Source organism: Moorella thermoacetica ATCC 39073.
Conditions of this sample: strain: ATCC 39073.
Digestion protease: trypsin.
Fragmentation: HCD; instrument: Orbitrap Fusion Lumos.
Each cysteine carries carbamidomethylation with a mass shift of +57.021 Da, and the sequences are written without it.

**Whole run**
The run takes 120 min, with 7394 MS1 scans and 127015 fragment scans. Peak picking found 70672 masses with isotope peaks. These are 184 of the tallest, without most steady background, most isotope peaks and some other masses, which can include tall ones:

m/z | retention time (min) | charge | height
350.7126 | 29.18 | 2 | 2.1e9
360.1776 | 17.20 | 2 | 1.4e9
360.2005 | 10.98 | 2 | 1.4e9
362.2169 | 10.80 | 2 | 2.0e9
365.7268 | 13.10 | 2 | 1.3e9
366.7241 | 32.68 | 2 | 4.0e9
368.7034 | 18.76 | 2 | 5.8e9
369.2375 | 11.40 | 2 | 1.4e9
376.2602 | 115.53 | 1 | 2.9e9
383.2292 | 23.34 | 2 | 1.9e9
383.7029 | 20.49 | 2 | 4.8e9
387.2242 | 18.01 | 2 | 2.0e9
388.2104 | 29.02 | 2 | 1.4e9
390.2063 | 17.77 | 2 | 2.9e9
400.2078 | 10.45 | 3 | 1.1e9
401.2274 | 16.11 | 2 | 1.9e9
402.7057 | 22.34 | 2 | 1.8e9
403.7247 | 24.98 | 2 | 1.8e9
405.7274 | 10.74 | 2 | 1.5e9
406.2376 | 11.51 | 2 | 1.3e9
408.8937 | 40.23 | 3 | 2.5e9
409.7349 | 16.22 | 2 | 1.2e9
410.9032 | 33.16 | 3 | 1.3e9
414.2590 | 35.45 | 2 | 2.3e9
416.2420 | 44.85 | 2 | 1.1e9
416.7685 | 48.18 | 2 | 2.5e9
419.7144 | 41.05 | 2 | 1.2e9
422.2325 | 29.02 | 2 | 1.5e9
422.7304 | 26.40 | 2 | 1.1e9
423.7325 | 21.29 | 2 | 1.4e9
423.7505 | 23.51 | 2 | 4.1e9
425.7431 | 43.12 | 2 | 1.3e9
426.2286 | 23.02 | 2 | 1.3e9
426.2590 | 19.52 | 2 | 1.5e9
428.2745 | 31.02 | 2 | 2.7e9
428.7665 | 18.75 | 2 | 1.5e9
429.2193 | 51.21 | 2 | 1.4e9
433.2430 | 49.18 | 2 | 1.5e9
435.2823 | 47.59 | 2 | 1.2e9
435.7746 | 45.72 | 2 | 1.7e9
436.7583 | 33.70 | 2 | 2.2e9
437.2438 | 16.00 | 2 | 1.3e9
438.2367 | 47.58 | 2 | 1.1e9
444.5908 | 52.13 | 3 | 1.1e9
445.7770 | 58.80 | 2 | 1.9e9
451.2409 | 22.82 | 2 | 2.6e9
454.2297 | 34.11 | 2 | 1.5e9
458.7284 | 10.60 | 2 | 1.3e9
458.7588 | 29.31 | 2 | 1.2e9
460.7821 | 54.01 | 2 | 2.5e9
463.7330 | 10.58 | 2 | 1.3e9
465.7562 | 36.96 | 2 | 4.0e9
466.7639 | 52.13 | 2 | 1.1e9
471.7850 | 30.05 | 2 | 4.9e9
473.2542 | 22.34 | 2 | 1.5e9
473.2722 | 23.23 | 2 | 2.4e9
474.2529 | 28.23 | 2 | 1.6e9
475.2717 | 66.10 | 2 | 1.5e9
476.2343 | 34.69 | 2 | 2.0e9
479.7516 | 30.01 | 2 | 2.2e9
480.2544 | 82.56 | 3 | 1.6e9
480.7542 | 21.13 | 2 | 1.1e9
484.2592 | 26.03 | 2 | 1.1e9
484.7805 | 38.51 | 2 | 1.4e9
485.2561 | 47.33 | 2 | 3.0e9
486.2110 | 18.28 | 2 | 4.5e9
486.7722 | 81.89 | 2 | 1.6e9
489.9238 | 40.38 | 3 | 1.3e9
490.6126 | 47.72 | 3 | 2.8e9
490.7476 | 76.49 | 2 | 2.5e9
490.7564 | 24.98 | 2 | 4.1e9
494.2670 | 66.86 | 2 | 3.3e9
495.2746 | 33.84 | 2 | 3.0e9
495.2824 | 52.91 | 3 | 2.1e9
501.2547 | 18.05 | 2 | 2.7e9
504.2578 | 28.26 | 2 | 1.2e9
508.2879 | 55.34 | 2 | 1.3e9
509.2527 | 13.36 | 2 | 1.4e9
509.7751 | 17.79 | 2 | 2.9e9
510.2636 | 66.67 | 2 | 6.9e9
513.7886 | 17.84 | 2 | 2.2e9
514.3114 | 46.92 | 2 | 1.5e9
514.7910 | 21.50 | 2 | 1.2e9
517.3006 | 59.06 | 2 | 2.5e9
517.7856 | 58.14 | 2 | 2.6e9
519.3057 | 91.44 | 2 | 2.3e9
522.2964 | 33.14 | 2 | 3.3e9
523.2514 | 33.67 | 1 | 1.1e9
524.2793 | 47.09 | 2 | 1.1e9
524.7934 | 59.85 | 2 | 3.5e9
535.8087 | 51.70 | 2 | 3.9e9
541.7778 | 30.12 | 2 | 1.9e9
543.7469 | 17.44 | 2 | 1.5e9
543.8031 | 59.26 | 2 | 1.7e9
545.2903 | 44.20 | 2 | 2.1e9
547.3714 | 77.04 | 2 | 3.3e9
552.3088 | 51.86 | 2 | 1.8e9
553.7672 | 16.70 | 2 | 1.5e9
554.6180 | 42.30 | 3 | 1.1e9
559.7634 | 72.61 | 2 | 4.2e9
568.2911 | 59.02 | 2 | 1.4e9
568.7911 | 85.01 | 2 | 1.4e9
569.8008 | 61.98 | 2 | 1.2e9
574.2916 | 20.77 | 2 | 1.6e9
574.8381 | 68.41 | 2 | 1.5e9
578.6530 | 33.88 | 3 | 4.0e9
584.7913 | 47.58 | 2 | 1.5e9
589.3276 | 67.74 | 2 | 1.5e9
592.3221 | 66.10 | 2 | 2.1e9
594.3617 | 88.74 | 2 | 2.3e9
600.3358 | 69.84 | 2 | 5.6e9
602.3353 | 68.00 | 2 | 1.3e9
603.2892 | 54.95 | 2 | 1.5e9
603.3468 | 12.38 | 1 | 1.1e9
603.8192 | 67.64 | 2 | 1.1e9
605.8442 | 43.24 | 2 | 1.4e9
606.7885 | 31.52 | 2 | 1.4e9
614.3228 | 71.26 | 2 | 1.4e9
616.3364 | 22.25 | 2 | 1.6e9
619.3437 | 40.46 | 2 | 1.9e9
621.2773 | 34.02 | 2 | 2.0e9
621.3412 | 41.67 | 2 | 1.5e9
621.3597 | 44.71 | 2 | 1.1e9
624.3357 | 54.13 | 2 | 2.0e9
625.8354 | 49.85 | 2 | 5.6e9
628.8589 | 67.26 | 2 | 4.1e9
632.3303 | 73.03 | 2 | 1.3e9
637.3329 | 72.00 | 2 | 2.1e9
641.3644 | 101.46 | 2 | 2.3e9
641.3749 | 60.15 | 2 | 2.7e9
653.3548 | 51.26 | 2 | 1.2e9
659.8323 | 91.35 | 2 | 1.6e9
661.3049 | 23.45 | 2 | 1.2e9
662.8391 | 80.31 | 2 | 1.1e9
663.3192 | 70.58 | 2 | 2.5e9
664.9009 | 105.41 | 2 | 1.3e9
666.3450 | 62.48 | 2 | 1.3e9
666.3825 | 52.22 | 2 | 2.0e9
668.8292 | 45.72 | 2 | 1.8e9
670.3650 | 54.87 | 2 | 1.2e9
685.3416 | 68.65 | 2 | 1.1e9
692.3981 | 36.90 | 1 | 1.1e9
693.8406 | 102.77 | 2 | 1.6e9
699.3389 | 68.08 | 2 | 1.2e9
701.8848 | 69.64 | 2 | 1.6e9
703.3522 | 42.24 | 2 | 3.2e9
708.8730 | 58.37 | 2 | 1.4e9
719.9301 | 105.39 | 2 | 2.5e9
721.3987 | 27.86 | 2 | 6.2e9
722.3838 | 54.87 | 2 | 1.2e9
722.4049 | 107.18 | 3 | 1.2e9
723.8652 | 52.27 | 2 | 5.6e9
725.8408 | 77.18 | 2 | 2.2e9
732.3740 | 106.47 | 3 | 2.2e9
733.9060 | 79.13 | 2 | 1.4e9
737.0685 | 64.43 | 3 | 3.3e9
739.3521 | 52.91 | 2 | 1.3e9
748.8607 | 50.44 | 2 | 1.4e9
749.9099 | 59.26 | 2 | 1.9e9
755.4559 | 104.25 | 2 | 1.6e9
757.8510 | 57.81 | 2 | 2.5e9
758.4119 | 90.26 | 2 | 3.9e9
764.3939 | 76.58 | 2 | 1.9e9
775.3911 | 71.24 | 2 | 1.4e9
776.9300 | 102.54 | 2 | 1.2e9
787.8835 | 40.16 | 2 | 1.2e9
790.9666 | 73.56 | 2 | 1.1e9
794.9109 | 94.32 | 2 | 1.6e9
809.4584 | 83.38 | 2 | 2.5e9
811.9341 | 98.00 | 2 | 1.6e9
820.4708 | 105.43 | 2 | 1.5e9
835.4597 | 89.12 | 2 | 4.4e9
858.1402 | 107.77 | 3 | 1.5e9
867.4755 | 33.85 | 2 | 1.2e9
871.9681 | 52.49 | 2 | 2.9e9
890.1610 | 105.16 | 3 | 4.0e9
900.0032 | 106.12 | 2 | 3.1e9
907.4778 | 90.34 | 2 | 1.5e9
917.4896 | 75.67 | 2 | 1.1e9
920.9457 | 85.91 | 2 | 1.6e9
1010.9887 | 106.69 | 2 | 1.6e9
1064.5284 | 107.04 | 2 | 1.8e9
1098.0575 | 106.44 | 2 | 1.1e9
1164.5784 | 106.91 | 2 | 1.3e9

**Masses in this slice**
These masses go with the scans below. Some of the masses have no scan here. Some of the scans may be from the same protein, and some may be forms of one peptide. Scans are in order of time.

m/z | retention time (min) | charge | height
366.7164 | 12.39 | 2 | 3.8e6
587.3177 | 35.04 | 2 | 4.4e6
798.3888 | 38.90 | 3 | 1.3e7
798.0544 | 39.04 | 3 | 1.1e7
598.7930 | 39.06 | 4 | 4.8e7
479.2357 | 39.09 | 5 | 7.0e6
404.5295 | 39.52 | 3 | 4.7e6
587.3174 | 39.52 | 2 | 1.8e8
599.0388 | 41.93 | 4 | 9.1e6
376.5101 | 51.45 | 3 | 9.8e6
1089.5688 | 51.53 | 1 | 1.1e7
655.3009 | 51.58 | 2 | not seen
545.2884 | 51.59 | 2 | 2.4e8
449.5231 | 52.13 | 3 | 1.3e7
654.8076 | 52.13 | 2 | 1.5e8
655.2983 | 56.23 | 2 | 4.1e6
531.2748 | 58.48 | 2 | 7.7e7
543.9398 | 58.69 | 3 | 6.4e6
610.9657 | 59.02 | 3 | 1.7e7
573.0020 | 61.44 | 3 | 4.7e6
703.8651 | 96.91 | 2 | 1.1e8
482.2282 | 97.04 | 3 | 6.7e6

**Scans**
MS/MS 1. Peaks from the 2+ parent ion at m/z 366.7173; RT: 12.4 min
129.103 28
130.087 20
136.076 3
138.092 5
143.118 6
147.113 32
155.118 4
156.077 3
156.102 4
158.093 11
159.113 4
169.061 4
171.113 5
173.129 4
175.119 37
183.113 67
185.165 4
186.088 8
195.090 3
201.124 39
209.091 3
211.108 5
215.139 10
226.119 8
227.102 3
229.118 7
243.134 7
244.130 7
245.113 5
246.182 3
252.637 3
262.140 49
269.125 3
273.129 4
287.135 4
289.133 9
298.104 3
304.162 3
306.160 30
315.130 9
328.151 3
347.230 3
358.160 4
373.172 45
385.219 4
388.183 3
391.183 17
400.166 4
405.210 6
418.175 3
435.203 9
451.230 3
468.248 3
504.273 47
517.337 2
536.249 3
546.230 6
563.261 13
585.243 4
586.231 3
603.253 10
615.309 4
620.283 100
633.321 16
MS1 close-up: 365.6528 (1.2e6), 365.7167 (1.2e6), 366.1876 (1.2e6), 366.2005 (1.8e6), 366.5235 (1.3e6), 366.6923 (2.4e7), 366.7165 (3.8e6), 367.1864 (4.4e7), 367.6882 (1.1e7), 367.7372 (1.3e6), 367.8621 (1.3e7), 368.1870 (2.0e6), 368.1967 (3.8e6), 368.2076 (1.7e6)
Suggested sequence: QSGLTVK - 90%
Source protein: YcfA-like protein (Moth_0250, Q2RLV4)
Peaks accounted for: 129.103 is y1-H2O; 130.087 is y1-NH3; 147.113 is y1; 246.182 is y2; 347.230 is y3; 517.337 is y5

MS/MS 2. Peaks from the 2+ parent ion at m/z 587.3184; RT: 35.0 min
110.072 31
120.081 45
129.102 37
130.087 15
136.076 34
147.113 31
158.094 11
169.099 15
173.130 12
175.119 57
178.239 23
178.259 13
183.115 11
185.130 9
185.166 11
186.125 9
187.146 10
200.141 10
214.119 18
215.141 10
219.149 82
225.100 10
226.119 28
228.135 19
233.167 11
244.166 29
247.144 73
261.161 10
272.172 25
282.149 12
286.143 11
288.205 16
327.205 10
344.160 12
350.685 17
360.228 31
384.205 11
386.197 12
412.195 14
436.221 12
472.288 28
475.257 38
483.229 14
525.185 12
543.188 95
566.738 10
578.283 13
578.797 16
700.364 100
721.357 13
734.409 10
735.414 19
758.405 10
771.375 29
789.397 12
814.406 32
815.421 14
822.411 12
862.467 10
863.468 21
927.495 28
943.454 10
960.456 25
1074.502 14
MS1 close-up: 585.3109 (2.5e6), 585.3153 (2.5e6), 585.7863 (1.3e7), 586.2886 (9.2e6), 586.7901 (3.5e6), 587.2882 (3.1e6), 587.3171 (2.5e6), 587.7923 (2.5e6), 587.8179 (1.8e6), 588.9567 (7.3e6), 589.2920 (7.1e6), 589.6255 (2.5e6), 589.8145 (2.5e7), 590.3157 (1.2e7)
Suggested sequence: VFLNPQDAAAK - 99%
Source protein: Respiratory nitrate reductase alpha subunit apoprotein (Moth_1908, Q2RH81)
Peaks accounted for: 120.081 is imm. F; 129.102 is y1-H2O; 130.087 is y1-NH3; 147.113 is y1; 200.141 is y2-H2O; 214.119 is internal AAA; 219.149 is a2; 247.144 is b2; 350.685 is y7²⁺; 360.228 is b3; 475.257 is y5; 578.797 is precursor-NH3²⁺; 700.364 is y7; 814.406 is b7; 927.495 is y9

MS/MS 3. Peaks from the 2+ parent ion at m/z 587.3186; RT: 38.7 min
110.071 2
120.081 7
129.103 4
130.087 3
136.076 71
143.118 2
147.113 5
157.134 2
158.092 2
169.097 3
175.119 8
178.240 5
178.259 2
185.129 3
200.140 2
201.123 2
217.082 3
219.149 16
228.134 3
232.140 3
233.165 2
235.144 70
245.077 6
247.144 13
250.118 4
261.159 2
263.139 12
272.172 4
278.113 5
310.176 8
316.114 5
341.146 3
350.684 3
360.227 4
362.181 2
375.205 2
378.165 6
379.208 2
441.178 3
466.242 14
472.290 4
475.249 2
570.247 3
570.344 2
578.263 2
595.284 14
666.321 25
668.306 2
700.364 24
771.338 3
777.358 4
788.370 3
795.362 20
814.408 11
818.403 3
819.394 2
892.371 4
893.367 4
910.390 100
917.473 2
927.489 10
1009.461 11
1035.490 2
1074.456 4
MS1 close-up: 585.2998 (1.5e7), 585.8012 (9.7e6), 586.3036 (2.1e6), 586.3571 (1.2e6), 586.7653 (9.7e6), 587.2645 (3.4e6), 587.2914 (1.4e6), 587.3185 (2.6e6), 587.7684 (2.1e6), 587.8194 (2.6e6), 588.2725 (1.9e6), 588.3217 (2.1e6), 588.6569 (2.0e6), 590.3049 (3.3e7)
Same precursor as scan 2, but 4 min later. Shared peaks include scan 2's b2, b3, b7, y1, y5, y7, y7²⁺ and y9.
Suggested sequence: VFLNPQDAAAK - 99%
Source protein: Respiratory nitrate reductase alpha subunit apoprotein (Moth_1908, Q2RH81)
Peaks accounted for: 120.081 is imm. F; 129.103 is y1-H2O; 130.087 is y1-NH3; 147.113 is y1; 200.140 is y2-H2O; 201.123 is y2-NH3; 219.149 is a2; 247.144 is b2; 350.684 is y7²⁺; 360.227 is b3; 475.249 is y5; 700.364 is y7; 814.408 is b7; 927.489 is y9
Probable co-eluting peptide: YVDEAESFGR, charge 2, m/z 586.77; its peaks: 175.119 is y1; 232.140 is y2; 263.139 is b2; 378.165 is b3; 379.208 is y3; 466.242 is y4; 595.284 is y5; 666.321 is y6; 795.362 is y7; 910.390 is y8; 1009.461 is y9

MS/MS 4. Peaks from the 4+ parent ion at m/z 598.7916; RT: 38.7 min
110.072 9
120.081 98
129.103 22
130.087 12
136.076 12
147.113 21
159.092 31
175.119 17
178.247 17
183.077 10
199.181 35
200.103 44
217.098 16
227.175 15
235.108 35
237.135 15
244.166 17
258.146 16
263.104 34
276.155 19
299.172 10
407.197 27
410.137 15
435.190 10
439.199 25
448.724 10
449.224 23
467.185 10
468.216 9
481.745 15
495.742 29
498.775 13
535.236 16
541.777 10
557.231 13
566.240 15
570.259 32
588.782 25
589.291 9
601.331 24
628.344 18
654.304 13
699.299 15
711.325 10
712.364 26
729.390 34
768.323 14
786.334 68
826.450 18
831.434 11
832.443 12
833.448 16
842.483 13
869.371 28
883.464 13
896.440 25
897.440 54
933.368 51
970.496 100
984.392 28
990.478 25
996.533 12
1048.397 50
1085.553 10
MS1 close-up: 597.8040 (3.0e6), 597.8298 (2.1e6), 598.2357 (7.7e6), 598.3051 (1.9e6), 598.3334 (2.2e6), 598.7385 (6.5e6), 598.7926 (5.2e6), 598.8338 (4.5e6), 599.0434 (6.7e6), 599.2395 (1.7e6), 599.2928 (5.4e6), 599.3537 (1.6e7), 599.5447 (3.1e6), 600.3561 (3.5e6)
Suggested sequence: VHSTHSNNLWMNELQDNKPK - 99%
Source protein: Respiratory nitrate reductase alpha subunit apoprotein (Moth_1908, Q2RH81)
Peaks accounted for: 110.072 is imm. H; 129.103 is y1-H2O; 130.087 is y1-NH3; 147.113 is y1; 159.092 is imm. W; 237.135 is b2; 244.166 is y2; 439.199 is b8²⁺; 495.742 is b9²⁺; 588.782 is b10²⁺; 601.331 is y5; 654.304 is b11²⁺; 711.325 is b12²⁺; 712.364 is y6-NH3; 729.390 is y6; 990.478 is b9; 1085.553 is y9
Probable co-eluting peptide: FDM[Oxidation]SEYMEK, charge 2, m/z 598.23; its peaks: 263.104 is b2; 276.155 is y2; 407.197 is y3; 410.137 is b3; 570.259 is y4; 699.299 is y5; 786.334 is y6; 933.368 is y7; 1048.397 is y8

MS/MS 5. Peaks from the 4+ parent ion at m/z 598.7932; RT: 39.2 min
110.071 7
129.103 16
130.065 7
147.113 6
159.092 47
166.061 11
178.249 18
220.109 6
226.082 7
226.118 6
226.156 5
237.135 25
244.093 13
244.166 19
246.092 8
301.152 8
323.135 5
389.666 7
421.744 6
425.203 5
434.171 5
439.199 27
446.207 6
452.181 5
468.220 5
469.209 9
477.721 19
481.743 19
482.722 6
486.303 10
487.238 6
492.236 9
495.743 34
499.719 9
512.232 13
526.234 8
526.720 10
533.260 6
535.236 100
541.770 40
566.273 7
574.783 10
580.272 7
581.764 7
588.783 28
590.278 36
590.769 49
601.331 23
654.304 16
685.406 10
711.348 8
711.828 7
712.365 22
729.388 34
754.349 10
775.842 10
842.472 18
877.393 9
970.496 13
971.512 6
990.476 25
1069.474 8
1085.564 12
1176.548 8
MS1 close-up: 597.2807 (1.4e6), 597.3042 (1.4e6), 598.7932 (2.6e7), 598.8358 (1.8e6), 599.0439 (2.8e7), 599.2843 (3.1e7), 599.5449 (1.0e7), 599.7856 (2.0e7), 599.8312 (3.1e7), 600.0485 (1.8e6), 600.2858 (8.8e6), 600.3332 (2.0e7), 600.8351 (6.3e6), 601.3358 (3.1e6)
Same precursor as scan 4 and at about the same time. Recurring here: scan 4's b9²⁺, b10²⁺, b11²⁺, y1, y2, y5, y6 and y9.
Suggested sequence: VHSTHSNNLWMNELQDNKPK - 99%
Source protein: Respiratory nitrate reductase alpha subunit apoprotein (Moth_1908, Q2RH81)
Peaks accounted for: 110.071 is imm. H; 129.103 is y1-H2O; 147.113 is y1; 159.092 is imm. W; 226.082 is internal NE-H2O; 226.156 is y2-H2O; 237.135 is b2; 244.093 is internal NE; 244.166 is y2; 246.092 is internal MN; 421.744 is y7²⁺; 439.199 is b8²⁺; 486.303 is y4; 495.743 is b9²⁺; 580.272 is b10-NH3²⁺; 588.783 is b10²⁺; 601.331 is y5; 654.304 is b11²⁺; 712.365 is y6-NH3; 729.388 is y6; 775.842 is b13²⁺; 842.472 is y7; 877.393 is b8; 971.512 is y8; 990.476 is b9; 1085.564 is y9; 1176.548 is b10

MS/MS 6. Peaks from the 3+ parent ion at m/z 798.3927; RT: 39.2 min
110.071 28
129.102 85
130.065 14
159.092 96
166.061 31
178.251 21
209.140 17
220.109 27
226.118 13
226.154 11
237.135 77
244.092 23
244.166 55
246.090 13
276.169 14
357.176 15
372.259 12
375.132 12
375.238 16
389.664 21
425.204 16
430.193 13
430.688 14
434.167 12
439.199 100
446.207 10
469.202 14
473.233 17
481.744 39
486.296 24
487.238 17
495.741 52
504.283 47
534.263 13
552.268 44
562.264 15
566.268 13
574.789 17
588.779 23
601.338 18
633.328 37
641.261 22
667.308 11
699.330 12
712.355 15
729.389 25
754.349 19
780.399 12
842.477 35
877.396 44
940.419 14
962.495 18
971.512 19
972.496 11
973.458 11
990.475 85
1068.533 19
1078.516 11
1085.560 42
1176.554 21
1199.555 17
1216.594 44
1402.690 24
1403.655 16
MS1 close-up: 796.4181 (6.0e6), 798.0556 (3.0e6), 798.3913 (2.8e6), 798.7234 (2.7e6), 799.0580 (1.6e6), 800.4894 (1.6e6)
Suggested sequence: VHSTHSNNLWMNELQDNKPK isolated at M+1 - 99%
Source protein: Respiratory nitrate reductase alpha subunit apoprotein (Moth_1908, Q2RH81)
Peaks accounted for: 110.071 is imm. H; 129.102 is y1-H2O; 159.092 is imm. W; 209.140 is a2; 226.154 is y2-H2O; 237.135 is b2; 244.092 is internal NE; 244.166 is y2; 246.090 is internal MN; 357.176 is internal NEL; 372.259 is y3; 375.132 is internal MNE; 430.193 is b8-H2O²⁺; 430.688 is b8-NH3²⁺; 439.199 is b8²⁺; 486.296 is y4; 495.741 is b9²⁺; 562.264 is b5; 588.779 is b10²⁺; 601.338 is y5; 712.355 is y6-NH3; 729.389 is y6; 842.477 is y7; 877.396 is b8; 971.512 is y8; 973.458 is b9-NH3; 990.475 is b9; 1068.533 is y9-NH3; 1078.516 is y18²⁺; 1085.560 is y9; 1176.554 is b10; 1199.555 is y10-NH3; 1216.594 is y10; 1402.690 is y11

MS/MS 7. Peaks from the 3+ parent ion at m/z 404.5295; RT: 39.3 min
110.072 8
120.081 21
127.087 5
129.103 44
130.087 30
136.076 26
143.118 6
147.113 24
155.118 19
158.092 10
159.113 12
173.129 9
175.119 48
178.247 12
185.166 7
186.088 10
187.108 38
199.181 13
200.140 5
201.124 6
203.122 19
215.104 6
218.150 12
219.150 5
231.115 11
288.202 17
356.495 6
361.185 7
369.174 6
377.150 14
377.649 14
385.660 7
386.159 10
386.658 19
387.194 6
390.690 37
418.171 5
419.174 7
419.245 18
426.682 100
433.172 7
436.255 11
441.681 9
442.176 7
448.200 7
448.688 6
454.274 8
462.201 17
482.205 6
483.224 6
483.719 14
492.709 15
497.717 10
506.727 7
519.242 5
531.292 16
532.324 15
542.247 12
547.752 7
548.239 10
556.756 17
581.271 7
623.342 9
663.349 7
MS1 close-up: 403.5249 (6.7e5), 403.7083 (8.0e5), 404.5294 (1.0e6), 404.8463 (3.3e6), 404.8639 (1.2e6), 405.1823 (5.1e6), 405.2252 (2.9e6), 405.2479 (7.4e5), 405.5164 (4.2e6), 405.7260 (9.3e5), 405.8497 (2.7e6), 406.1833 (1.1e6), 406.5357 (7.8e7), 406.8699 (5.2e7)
Suggested sequence: VFLNPQDAAAK plus a calcium ion in place of two protons (+37.947 Da), site not determined - 90%
Source protein: Respiratory nitrate reductase alpha subunit apoprotein (Moth_1908, Q2RH81)
Peaks accounted for: 120.081 is imm. F; 129.103 is y1-H2O; 130.087 is y1-NH3; 147.113 is y1; 200.140 is y2-H2O; 201.124 is y2-NH3; 218.150 is y2; 219.150 is a2; 418.171 is y8-NH3²⁺; 426.682 is y8²⁺; 483.224 is y9²⁺; 547.752 is y10-H2O²⁺; 548.239 is y10-NH3²⁺; 556.756 is y10²⁺

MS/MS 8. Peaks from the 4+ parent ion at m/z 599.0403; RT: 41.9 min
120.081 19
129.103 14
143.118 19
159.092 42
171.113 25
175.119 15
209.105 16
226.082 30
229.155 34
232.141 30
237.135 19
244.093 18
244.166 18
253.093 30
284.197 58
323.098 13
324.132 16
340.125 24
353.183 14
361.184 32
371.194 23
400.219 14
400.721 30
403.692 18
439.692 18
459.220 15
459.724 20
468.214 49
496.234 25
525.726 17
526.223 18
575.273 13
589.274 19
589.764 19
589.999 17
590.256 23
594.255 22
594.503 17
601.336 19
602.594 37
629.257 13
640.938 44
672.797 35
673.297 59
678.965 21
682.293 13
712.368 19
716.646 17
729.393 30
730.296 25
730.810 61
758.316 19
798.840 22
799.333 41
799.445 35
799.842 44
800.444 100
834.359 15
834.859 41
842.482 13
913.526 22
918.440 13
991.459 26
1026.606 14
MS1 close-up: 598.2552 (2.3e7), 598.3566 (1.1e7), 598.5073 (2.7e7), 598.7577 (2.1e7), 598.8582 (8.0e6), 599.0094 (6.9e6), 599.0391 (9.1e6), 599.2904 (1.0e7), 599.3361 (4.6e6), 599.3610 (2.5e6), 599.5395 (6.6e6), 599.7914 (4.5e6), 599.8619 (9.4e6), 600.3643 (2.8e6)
Suggested sequence: VHSTHSNN[Deamidated]LWMNELQDNKPK - 45%; alternatively VHSTHSN[Deamidated]NLWMNELQDNKPK - 40%
Source protein: Respiratory nitrate reductase alpha subunit apoprotein (Moth_1908, Q2RH81)
Fragments explained for the first candidate: 129.103 is y1-H2O; 159.092 is imm. W; 237.135 is b2; 244.166 is y2; 439.692 is b8²⁺; 496.234 is b9²⁺; 589.274 is b10²⁺; 601.336 is y5; 712.368 is y6-NH3; 729.393 is y6; 842.482 is y7; 991.459 is b9

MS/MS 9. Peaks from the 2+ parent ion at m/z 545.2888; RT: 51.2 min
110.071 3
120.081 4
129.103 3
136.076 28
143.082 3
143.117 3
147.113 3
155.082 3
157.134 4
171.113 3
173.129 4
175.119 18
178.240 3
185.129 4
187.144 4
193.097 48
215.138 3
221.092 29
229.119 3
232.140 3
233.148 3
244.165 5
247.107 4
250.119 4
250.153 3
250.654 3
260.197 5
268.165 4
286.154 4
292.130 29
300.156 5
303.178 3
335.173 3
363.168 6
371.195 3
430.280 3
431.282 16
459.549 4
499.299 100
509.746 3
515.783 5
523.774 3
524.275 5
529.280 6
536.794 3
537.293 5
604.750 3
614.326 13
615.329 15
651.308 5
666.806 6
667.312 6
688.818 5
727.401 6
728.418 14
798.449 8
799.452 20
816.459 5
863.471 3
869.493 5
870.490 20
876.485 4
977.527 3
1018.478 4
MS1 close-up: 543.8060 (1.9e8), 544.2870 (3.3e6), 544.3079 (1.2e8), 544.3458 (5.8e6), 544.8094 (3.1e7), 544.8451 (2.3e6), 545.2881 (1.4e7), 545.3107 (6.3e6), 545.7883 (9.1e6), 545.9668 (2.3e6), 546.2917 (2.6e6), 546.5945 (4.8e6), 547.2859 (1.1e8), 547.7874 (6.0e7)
Suggested sequence: GYAALDPGLGR - 99%
Source protein: Respiratory nitrate reductase alpha subunit apoprotein (Moth_1908, Q2RH81)
Peaks accounted for: 136.076 is imm. Y; 143.082 is internal AA; 143.117 is internal GL-CO; 155.082 is internal PG; 157.134 is internal AL-CO; 171.113 is internal GL; 175.119 is y1; 185.129 is internal AL; 193.097 is a2; 221.092 is b2; 229.119 is internal LD; 232.140 is y2; 250.153 is y5²⁺; 268.165 is internal PGL; 292.130 is b3; 300.156 is internal ALD; 335.173 is a4; 363.168 is b4; 371.195 is internal AALD; 499.299 is y5; 614.326 is y6; 798.449 is y8; 869.493 is y9

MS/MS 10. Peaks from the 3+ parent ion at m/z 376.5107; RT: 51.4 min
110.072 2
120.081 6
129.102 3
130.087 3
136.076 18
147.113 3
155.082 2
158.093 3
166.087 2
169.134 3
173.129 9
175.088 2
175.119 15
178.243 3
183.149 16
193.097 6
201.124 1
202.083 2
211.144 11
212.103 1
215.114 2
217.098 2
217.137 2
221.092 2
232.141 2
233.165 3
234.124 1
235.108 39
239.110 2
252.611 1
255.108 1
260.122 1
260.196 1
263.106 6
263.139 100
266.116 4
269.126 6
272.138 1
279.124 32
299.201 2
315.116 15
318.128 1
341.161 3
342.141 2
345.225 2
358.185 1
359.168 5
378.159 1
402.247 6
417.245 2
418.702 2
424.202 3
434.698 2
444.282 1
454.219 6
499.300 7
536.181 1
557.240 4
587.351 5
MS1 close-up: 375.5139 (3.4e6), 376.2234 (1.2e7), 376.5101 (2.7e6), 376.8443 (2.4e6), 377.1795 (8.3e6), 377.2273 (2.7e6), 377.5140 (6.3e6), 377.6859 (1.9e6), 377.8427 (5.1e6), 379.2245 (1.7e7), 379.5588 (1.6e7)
Against scan 9, this peptide measures about 37.95 Da heavier. Recurring here: scan 9's b2, y1, y2 and y5.
Suggested sequence: GYAALDPGLGR + a calcium ion in place of two protons (+37.947 Da) (site open) - 90%
Source protein: Respiratory nitrate reductase alpha subunit apoprotein (Moth_1908, Q2RH81)
Peaks accounted for: 136.076 is imm. Y; 158.093 is y1-NH3; 175.119 is y1; 193.097 is a2; 215.114 is y2-NH3; 221.092 is b2; 232.141 is y2; 318.128 is y6-NH3²⁺; 345.225 is y3; 402.247 is y4; 418.702 is y8²⁺; 454.219 is y9²⁺; 499.300 is y5

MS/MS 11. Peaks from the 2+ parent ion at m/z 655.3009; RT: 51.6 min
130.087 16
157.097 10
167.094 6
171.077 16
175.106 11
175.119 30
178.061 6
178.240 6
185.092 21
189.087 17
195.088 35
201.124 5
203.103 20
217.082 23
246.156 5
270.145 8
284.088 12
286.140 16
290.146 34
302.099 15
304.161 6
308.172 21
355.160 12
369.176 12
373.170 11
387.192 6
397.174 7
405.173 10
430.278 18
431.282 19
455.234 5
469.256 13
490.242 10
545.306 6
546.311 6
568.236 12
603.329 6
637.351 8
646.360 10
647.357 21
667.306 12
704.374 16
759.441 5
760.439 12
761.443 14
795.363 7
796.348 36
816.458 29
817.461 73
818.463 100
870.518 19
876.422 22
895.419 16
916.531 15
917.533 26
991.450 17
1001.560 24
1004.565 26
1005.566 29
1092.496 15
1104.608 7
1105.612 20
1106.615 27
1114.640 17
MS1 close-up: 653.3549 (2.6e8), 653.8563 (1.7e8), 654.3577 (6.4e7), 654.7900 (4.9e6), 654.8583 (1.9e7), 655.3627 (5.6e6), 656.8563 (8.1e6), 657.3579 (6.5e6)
Suggested sequence: EGDLVEVYN[Deamidated]DR - 99%
Source protein: Respiratory nitrate reductase alpha subunit apoprotein (Moth_1908, Q2RH81)
Peaks accounted for: 175.119 is y1; 284.088 is b3-H2O; 290.146 is y2; 302.099 is b3; 397.174 is b4-H2O; 405.173 is y3; 568.236 is y4; 667.306 is y5; 796.348 is y6; 895.419 is y7

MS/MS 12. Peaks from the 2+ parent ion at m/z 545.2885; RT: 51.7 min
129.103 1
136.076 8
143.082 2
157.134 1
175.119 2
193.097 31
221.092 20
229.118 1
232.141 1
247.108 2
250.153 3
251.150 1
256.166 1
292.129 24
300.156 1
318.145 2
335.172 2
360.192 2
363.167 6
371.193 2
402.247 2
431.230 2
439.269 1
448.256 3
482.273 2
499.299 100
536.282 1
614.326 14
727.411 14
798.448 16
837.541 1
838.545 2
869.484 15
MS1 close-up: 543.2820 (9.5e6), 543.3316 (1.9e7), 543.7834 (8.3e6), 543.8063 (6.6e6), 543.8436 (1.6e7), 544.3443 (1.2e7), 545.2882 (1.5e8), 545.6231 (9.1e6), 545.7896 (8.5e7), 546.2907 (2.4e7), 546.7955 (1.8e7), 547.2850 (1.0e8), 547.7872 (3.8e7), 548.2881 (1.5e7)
The same precursor as scan 9 and at about the same time. The peaks in common include that scan's b4, y1, y2, y5, y5²⁺, y6, y8 and y9.
Suggested sequence: GYAALDPGLGR - 99%
Source protein: Respiratory nitrate reductase alpha subunit apoprotein (Moth_1908, Q2RH81)
Peaks accounted for: 136.076 is imm. Y; 143.082 is internal AA; 175.119 is y1; 193.097 is a2; 221.092 is b2; 229.118 is internal LD; 232.141 is y2; 250.153 is y5²⁺; 256.166 is internal AAL; 292.129 is b3; 300.156 is internal ALD; 335.172 is a4; 363.167 is b4; 371.193 is internal AALD; 402.247 is y4; 482.273 is y5-NH3; 499.299 is y5; 536.282 is precursor-H2O²⁺; 614.326 is y6; 727.411 is y7; 798.448 is y8; 869.484 is y9

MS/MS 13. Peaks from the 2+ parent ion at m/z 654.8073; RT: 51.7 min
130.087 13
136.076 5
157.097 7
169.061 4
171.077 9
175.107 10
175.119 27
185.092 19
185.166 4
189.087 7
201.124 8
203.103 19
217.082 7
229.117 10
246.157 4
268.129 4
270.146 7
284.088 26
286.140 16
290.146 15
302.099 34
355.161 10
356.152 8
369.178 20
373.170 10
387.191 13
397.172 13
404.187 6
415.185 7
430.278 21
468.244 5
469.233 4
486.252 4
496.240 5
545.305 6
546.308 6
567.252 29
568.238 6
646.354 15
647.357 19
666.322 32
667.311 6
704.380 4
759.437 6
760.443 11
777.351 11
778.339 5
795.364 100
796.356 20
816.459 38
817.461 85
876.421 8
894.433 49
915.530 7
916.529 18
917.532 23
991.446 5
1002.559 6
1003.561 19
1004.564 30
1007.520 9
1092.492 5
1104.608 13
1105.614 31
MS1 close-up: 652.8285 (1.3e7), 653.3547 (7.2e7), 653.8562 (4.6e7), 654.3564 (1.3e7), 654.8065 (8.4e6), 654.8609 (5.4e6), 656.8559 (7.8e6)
Compared with scan 11, this peptide measures about 0.99 Da lighter. The peaks in common include scan 11's b3, y1 and y2. Shifted by that mass: scan 11's y3 to 404.187, y4 to 567.252, y5 to 666.322, y6 to 795.364, y7 to 894.433.
Suggested sequence: EGDLVEVYNDR - 99%
Source protein: Respiratory nitrate reductase alpha subunit apoprotein (Moth_1908, Q2RH81)
Peaks accounted for: 136.076 is imm. Y; 169.061 is b2-H2O; 175.119 is y1; 284.088 is b3-H2O; 286.140 is internal GDL; 290.146 is y2; 302.099 is b3; 397.172 is b4-H2O; 404.187 is y3; 415.185 is b4; 496.240 is b5-H2O; 567.252 is y4; 666.322 is y5; 777.351 is y6-H2O; 778.339 is y6-NH3; 795.364 is y6; 876.421 is y7-H2O; 894.433 is y7; 1007.520 is y8
Probable co-eluting peptide: TTTSVGLTDALAR, charge 2, m/z 653.35; its peaks: 203.103 is b2; 246.157 is y2; 430.278 is y4; 545.305 is y5; 646.354 is y6; 759.437 is y7; 816.459 is y8; 915.530 is y9; 1002.559 is y10

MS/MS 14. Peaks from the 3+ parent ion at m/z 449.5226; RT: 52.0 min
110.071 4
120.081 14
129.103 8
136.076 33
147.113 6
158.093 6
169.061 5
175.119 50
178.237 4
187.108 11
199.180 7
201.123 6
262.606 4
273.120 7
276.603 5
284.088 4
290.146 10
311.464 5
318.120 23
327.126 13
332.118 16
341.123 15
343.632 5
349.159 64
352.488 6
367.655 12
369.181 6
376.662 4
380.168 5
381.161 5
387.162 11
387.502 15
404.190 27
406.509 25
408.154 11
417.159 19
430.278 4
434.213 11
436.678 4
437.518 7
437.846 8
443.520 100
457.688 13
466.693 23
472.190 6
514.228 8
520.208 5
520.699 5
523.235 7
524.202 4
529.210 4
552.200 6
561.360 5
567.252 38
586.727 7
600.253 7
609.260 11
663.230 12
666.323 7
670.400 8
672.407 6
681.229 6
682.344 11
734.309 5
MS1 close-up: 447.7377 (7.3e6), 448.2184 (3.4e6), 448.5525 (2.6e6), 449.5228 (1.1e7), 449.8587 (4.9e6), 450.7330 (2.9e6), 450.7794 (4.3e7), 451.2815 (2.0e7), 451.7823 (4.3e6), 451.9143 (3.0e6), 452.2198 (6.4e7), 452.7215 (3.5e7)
Relative to scan 13, the neutral mass is about 37.95 Da heavier. The peaks in common include that scan's y1, y2, y3, y4 and y5.
Suggested sequence: EGDLVEVYNDR, carrying a calcium ion in place of two protons (+37.947 Da) at an undetermined site - 90%
Source protein: Respiratory nitrate reductase alpha subunit apoprotein (Moth_1908, Q2RH81)
Peaks accounted for: 136.076 is imm. Y; 158.093 is y1-NH3; 169.061 is b2-H2O; 175.119 is y1; 273.120 is y2-NH3; 284.088 is b3-H2O; 290.146 is y2; 349.159 is y8³⁺; 387.162 is y3-NH3; 387.502 is y9³⁺; 404.190 is y3; 406.509 is y10³⁺; 408.154 is y6-H2O²⁺; 417.159 is y6²⁺; 443.520 is precursor-H2O³⁺; 457.688 is y7-H2O²⁺; 466.693 is y7²⁺; 514.228 is y8-H2O²⁺; 523.235 is y8²⁺; 567.252 is y4; 600.253 is y10-H2O²⁺; 609.260 is y10²⁺; 663.230 is b6-H2O; 666.323 is y5

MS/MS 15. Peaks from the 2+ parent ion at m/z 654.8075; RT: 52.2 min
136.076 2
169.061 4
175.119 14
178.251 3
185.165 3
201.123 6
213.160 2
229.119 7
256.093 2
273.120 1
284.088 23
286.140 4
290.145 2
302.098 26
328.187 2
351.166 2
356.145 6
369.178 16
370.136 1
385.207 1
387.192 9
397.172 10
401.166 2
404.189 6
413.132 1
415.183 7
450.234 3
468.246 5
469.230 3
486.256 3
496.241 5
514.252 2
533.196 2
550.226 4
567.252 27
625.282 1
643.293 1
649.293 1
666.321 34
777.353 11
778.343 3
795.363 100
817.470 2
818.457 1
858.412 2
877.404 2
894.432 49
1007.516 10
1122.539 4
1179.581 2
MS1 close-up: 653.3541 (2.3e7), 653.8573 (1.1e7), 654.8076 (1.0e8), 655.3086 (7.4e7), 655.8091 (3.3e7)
The same precursor as scan 13 and at about the same time. Recurring here: scan 13's y1, y2, y3, y4, y5, y6, y7 and y8.
Suggested sequence: EGDLVEVYNDR - 99%
Source protein: Respiratory nitrate reductase alpha subunit apoprotein (Moth_1908, Q2RH81)
Peaks accounted for: 136.076 is imm. Y; 169.061 is b2-H2O; 175.119 is y1; 185.165 is internal LV-CO; 201.123 is internal DL-CO; 213.160 is internal LV; 229.119 is internal DL; 273.120 is y2-NH3; 284.088 is b3-H2O; 286.140 is internal GDL; 290.145 is y2; 302.098 is b3; 328.187 is internal DLV; 385.207 is internal GDLV; 397.172 is b4-H2O; 404.189 is y3; 415.183 is b4; 486.256 is a5; 496.241 is b5-H2O; 514.252 is b5; 550.226 is y4-NH3; 567.252 is y4; 625.282 is b6-H2O; 643.293 is b6; 649.293 is y5-NH3; 666.321 is y5; 777.353 is y6-H2O; 778.343 is y6-NH3; 795.363 is y6; 877.404 is y7-NH3; 894.432 is y7; 1007.516 is y8; 1122.539 is y9

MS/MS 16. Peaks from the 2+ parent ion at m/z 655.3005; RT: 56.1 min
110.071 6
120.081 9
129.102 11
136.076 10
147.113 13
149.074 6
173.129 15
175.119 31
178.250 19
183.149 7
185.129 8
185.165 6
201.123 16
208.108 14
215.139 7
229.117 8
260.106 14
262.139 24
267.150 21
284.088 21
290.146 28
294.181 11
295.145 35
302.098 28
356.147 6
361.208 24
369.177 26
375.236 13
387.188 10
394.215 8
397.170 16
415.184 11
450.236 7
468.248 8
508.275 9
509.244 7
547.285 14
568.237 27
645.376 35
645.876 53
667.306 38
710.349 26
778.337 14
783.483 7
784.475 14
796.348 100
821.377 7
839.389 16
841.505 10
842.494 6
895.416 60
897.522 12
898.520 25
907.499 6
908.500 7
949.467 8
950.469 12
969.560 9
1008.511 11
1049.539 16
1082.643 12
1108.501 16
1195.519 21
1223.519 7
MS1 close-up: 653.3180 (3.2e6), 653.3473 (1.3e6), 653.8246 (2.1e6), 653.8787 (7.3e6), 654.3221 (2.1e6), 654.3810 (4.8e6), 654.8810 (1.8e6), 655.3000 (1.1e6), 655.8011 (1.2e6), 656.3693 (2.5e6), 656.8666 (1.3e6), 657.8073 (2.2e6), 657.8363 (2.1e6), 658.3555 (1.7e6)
Same precursor as scan 11, but 5 min later. Shared peaks include scan 11's b3, y1, y2, y4, y5, y6 and y7.
Suggested sequence: EGDLVEVYN[Deamidated]DR - 98%
Source protein: Respiratory nitrate reductase alpha subunit apoprotein (Moth_1908, Q2RH81)
Peaks accounted for: 136.076 is imm. Y; 175.119 is y1; 284.088 is b3-H2O; 290.146 is y2; 302.098 is b3; 387.188 is a4; 397.170 is b4-H2O; 415.184 is b4; 568.237 is y4; 667.306 is y5; 778.337 is y6-H2O; 796.348 is y6; 895.416 is y7

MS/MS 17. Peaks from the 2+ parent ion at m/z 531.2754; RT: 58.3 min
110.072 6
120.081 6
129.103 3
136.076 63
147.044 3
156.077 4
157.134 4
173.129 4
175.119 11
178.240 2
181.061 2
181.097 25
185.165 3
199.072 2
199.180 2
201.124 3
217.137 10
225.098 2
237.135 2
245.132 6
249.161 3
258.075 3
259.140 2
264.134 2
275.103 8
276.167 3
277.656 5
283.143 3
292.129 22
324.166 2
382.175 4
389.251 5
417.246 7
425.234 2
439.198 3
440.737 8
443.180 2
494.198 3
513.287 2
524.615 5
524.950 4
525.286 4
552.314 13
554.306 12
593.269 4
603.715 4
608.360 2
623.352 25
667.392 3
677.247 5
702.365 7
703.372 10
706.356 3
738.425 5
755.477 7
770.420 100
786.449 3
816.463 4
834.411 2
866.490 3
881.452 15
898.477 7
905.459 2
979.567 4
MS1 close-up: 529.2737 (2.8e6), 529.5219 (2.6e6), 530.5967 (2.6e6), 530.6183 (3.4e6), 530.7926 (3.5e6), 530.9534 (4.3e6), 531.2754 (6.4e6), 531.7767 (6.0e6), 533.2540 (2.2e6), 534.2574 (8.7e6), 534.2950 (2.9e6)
Suggested sequence: YQFAYITR - 99%
Source protein: Respiratory nitrate reductase alpha subunit apoprotein (Moth_1908, Q2RH81)
Peaks accounted for: 120.081 is imm. F; 136.076 is imm. Y; 175.119 is y1; 259.140 is y2-NH3; 264.134 is a2; 275.103 is b2-NH3; 276.167 is y2; 292.129 is b2; 382.175 is internal FAY; 389.251 is y3; 439.198 is b3; 440.737 is y7-H2O²⁺; 552.314 is y4; 623.352 is y5; 770.420 is y6; 881.452 is y7-NH3; 898.477 is y7
Probable co-eluting peptide: ESASHVLQALHLER, charge 3, m/z 530.62; its peaks: 417.246 is y3; 554.306 is y4; 667.392 is y5; 738.425 is y6; 866.490 is y7; 979.567 is y8

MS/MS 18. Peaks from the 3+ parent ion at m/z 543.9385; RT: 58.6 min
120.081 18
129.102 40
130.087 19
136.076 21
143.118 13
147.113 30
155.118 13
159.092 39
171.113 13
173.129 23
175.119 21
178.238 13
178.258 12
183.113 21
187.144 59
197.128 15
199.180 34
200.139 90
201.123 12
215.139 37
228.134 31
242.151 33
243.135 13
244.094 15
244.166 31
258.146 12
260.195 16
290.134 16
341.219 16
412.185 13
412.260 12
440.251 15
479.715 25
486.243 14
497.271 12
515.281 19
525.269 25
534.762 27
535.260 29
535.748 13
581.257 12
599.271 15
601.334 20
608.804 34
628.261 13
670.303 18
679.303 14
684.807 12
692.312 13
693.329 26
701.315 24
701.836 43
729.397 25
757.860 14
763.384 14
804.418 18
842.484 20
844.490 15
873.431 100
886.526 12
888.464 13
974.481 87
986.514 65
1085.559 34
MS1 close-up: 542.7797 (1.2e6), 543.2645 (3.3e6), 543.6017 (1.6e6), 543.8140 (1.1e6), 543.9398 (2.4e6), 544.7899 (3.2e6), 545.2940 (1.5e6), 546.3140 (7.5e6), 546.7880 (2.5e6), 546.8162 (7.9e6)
Compared with scan 4, this peptide measures about 762.34 Da lighter. Recurring here: scan 4's y1, y2, y5, y6 and y9. Shifted by that mass: scan 4's b9 to 228.134 (b2 here).
Suggested sequence: NLWMNELQDNKPK - 99%
Source protein: Respiratory nitrate reductase alpha subunit apoprotein (Moth_1908, Q2RH81)
Peaks accounted for: 129.102 is y1-H2O; 130.087 is y1-NH3; 147.113 is y1; 159.092 is imm. W; 200.139 is a2; 228.134 is b2; 244.166 is y2; 534.762 is y9-NH3²⁺; 535.260 is y9-NH3²⁺ isotope; 601.334 is y5; 608.804 is y10²⁺; 693.329 is y11-NH3²⁺; 701.836 is y11²⁺; 729.397 is y6; 842.484 is y7; 1085.559 is y9

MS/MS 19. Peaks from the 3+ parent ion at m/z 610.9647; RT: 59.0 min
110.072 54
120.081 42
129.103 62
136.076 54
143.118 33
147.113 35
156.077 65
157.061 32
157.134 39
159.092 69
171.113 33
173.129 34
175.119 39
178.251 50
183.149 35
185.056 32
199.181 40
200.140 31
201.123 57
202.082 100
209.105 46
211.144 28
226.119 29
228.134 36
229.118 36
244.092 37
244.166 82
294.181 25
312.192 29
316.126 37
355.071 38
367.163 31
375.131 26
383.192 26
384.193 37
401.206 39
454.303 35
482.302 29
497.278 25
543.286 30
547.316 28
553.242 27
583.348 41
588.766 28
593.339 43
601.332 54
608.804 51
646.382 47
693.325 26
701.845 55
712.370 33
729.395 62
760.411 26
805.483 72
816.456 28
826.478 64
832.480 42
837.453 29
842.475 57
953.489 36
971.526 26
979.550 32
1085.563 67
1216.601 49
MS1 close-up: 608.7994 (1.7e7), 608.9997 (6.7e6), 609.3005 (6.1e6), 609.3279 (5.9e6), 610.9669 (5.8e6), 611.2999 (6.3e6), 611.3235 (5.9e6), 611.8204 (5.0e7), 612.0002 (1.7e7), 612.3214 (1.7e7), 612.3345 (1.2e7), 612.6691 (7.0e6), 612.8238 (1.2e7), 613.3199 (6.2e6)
Compared with scan 18, the neutral mass is about 201.08 Da heavier. Recurring here: that scan's y1, y2, y5, y6, y7, y9, y10²⁺ and y11²⁺.
Suggested sequence: SNNLWMNELQDNKPK - 99%
Source protein: Respiratory nitrate reductase alpha subunit apoprotein (Moth_1908, Q2RH81)
Peaks accounted for: 129.103 is y1-H2O; 147.113 is y1; 159.092 is imm. W; 185.056 is b2-NH3; 202.082 is b2; 244.166 is y2; 316.126 is b3; 543.286 is y9²⁺; 601.332 is y5; 608.804 is y10²⁺; 693.325 is y11-NH3²⁺; 701.845 is y11²⁺; 712.370 is y6-NH3; 729.395 is y6; 842.475 is y7; 971.526 is y8; 1085.563 is y9; 1216.601 is y10

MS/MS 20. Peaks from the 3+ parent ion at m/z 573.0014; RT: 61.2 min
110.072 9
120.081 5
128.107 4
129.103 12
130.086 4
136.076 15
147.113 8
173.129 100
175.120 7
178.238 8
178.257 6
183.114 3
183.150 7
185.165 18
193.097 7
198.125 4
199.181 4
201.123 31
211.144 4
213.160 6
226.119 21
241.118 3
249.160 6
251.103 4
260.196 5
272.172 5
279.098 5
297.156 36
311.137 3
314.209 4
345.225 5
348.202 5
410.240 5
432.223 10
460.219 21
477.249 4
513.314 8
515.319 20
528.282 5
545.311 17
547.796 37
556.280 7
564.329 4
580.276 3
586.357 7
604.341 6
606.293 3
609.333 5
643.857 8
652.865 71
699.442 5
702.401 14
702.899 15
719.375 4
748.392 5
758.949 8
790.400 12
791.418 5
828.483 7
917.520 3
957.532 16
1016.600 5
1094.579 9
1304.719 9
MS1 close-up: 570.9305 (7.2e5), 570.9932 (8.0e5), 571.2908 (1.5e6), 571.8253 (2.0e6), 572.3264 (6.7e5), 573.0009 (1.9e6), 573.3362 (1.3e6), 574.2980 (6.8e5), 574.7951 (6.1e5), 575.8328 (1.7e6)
Suggested sequence: TVIVPLHEELAPGTLK - 99%
Source protein: YcfA-like protein (Moth_0250, Q2RLV4)
Peaks accounted for: 110.072 is imm. H; 129.103 is y1-H2O; 130.086 is y1-NH3; 147.113 is y1; 173.129 is a2; 183.114 is b2-H2O; 183.150 is internal PL-CO; 185.165 is internal VI-CO; 201.123 is b2; 211.144 is internal PL; 213.160 is internal VI; 226.119 is internal APG; 249.160 is y5-H2O²⁺; 260.196 is y2; 314.209 is b3; 348.202 is internal PLH; 477.249 is internal PLHE; 515.319 is y5; 547.796 is y10²⁺; 586.357 is y6; 604.341 is y11²⁺; 606.293 is internal PLHEE; 643.857 is y12-H2O²⁺; 652.865 is y12²⁺; 699.442 is y7; 702.401 is y13²⁺; 702.899 is y13²⁺ isotope; 719.375 is internal PLHEEL; 758.949 is y14²⁺; 828.483 is y8; 957.532 is y9; 1094.579 is y10; 1304.719 is y12

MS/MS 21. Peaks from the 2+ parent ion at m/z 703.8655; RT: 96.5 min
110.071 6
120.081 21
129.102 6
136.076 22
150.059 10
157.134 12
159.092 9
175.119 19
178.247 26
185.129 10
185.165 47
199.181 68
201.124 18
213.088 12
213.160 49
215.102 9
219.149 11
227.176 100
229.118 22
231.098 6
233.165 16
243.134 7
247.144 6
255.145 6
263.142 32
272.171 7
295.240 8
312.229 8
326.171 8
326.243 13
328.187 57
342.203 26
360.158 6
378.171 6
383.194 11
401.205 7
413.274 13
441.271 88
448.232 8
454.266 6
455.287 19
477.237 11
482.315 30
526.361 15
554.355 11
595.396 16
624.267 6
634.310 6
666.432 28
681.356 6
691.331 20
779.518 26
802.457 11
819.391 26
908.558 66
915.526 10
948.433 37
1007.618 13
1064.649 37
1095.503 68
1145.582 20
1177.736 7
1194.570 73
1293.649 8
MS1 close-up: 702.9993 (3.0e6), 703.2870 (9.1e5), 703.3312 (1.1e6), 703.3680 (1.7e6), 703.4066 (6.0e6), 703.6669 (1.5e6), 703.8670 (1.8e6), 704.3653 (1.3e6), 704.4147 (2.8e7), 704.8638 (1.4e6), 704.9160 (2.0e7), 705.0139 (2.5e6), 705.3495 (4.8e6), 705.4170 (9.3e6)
Suggested sequence: IVVFEQGWWSR - 99%
Source protein: Respiratory nitrate reductase alpha subunit apoprotein (Moth_1908, Q2RH81)
Peaks accounted for: 120.081 is imm. F; 159.092 is imm. W; 175.119 is y1; 185.165 is a2; 213.160 is b2; 312.229 is b3; 448.232 is y3; 634.310 is y4; 691.331 is y5; 819.391 is y6; 948.433 is y7; 1095.503 is y8; 1145.582 is b9; 1194.570 is y9; 1293.649 is y10
Probable co-eluting peptide: ETLGVELALPLPR, charge 2, m/z 704.41; its peaks: 231.098 is b2; 272.171 is y2; 401.205 is b4; 595.396 is y5; 666.432 is y6; 779.518 is y7; 908.558 is y8; 1064.649 is y10; 1177.736 is y11

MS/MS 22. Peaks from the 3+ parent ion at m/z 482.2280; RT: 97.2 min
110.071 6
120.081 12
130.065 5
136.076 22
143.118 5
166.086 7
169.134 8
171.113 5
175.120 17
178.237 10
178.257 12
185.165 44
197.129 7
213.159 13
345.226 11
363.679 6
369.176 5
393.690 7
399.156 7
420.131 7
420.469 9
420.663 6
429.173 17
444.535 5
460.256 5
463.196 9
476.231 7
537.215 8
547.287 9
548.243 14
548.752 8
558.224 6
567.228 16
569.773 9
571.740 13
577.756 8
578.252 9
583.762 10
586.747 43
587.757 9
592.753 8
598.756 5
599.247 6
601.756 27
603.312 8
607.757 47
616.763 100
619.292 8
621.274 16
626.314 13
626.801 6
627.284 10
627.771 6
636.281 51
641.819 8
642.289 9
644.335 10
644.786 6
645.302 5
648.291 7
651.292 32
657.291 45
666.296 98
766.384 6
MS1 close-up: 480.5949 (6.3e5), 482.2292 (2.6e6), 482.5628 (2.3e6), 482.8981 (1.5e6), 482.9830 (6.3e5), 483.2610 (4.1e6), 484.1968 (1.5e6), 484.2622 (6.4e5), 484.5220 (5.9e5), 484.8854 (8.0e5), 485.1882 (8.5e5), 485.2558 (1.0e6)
Suggested sequence: none found

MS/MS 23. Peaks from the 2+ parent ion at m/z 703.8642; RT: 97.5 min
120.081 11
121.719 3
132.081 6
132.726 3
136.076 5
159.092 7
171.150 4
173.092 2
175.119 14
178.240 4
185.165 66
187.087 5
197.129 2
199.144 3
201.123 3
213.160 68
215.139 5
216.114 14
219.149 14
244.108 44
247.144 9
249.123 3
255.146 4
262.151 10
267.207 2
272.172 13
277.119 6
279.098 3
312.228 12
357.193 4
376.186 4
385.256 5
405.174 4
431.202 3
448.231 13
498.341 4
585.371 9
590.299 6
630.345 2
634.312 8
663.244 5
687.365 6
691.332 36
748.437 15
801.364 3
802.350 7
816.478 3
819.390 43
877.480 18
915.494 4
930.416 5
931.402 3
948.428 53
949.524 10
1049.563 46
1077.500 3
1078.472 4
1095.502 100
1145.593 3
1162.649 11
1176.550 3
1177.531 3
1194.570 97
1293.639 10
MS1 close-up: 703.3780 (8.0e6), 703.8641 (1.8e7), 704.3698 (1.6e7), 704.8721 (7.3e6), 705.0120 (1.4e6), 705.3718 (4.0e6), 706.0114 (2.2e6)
Same precursor as scan 21. The peaks in common include scan 21's y3, y4, y5, y6, y7, y8, y9 and y10.
Suggested sequence: IVVFEQGWWSR - 99%
Source protein: Respiratory nitrate reductase alpha subunit apoprotein (Moth_1908, Q2RH81)
Peaks accounted for: 120.081 is imm. F; 159.092 is imm. W; 171.150 is internal VV-CO; 175.119 is y1; 185.165 is a2; 199.144 is internal VV; 213.160 is b2; 219.149 is internal VF-CO; 247.144 is internal VF; 249.123 is internal FE-CO; 262.151 is y2; 277.119 is internal FE; 312.228 is b3; 376.186 is internal VFE; 405.174 is internal FEQ; 431.202 is y3-NH3; 448.231 is y3; 634.312 is y4; 691.332 is y5; 819.390 is y6; 930.416 is y7-H2O; 931.402 is y7-NH3; 948.428 is y7; 1077.500 is y8-H2O; 1078.472 is y8-NH3; 1095.502 is y8; 1176.550 is y9-H2O; 1194.570 is y9; 1293.639 is y10
Probable co-eluting peptide: GWITAEYSLLPR, charge 2, m/z 703.38; its peaks: 244.108 is b2; 272.172 is y2; 357.193 is b3; 385.256 is y3; 498.341 is y4; 585.371 is y5; 748.437 is y6; 877.480 is y7; 1049.563 is y9; 1162.649 is y10

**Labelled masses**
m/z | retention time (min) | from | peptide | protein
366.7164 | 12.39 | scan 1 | QSGLTVK | YcfA-like protein (Q2RLV4)
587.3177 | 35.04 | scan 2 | VFLNPQDAAAK | Respiratory nitrate reductase alpha subunit apoprotein (Q2RH81)
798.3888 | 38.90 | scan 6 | VHSTHSNNLWMNELQDNKPK isolated at M+1 | Respiratory nitrate reductase alpha subunit apoprotein (Q2RH81)
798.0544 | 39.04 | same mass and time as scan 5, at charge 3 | VHSTHSNNLWMNELQDNKPK | Respiratory nitrate reductase alpha subunit apoprotein (Q2RH81)
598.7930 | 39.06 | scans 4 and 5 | VHSTHSNNLWMNELQDNKPK | Respiratory nitrate reductase alpha subunit apoprotein (Q2RH81)
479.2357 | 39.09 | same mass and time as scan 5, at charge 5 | VHSTHSNNLWMNELQDNKPK | Respiratory nitrate reductase alpha subunit apoprotein (Q2RH81)
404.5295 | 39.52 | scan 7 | VFLNPQDAAAK plus a calcium ion in place of two protons (+37.947 Da), site not determined | Respiratory nitrate reductase alpha subunit apoprotein (Q2RH81)
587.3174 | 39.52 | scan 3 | VFLNPQDAAAK | Respiratory nitrate reductase alpha subunit apoprotein (Q2RH81)
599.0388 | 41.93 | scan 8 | VHSTHSNN[Deamidated]LWMNELQDNKPK (site uncertain) | Respiratory nitrate reductase alpha subunit apoprotein (Q2RH81)
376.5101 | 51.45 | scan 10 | GYAALDPGLGR with a calcium ion in place of two protons (+37.947 Da); the site is not settled | Respiratory nitrate reductase alpha subunit apoprotein (Q2RH81)
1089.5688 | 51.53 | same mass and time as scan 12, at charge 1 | GYAALDPGLGR | Respiratory nitrate reductase alpha subunit apoprotein (Q2RH81)
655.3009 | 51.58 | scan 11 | EGDLVEVYN[Deamidated]DR | Respiratory nitrate reductase alpha subunit apoprotein (Q2RH81)
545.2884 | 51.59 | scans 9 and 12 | GYAALDPGLGR | Respiratory nitrate reductase alpha subunit apoprotein (Q2RH81)
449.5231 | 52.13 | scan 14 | EGDLVEVYNDR, carrying a calcium ion in place of two protons (+37.947 Da) at an undetermined site | Respiratory nitrate reductase alpha subunit apoprotein (Q2RH81)
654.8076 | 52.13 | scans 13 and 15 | EGDLVEVYNDR | Respiratory nitrate reductase alpha subunit apoprotein (Q2RH81)
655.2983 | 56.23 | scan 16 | EGDLVEVYN[Deamidated]DR | Respiratory nitrate reductase alpha subunit apoprotein (Q2RH81)
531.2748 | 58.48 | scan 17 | YQFAYITR | Respiratory nitrate reductase alpha subunit apoprotein (Q2RH81)
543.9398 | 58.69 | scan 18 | NLWMNELQDNKPK | Respiratory nitrate reductase alpha subunit apoprotein (Q2RH81)
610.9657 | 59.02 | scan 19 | SNNLWMNELQDNKPK | Respiratory nitrate reductase alpha subunit apoprotein (Q2RH81)
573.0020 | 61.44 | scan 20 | TVIVPLHEELAPGTLK | YcfA-like protein (Q2RLV4)
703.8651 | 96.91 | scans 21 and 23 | IVVFEQGWWSR | Respiratory nitrate reductase alpha subunit apoprotein (Q2RH81)
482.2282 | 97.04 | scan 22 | unknown | -

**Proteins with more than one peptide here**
- Scans 1 and 20: 2 peptides of YcfA-like protein (Moth_0250, Q2RLV4). These scans cover residues 42-57 and 62-68 of its 76 residues.
- Scans 2, 3, 4, 5, 6, 7, 8, 9, 10, 11, 12, 13, 14, 15, 16, 17, 18, 19, 21 and 23: 8 peptides of Respiratory nitrate reductase alpha subunit apoprotein (Moth_1908, Q2RH81). These scans cover residues 745-752, 758-788, 792-802, 807-817 and 819-829 of its 876 residues.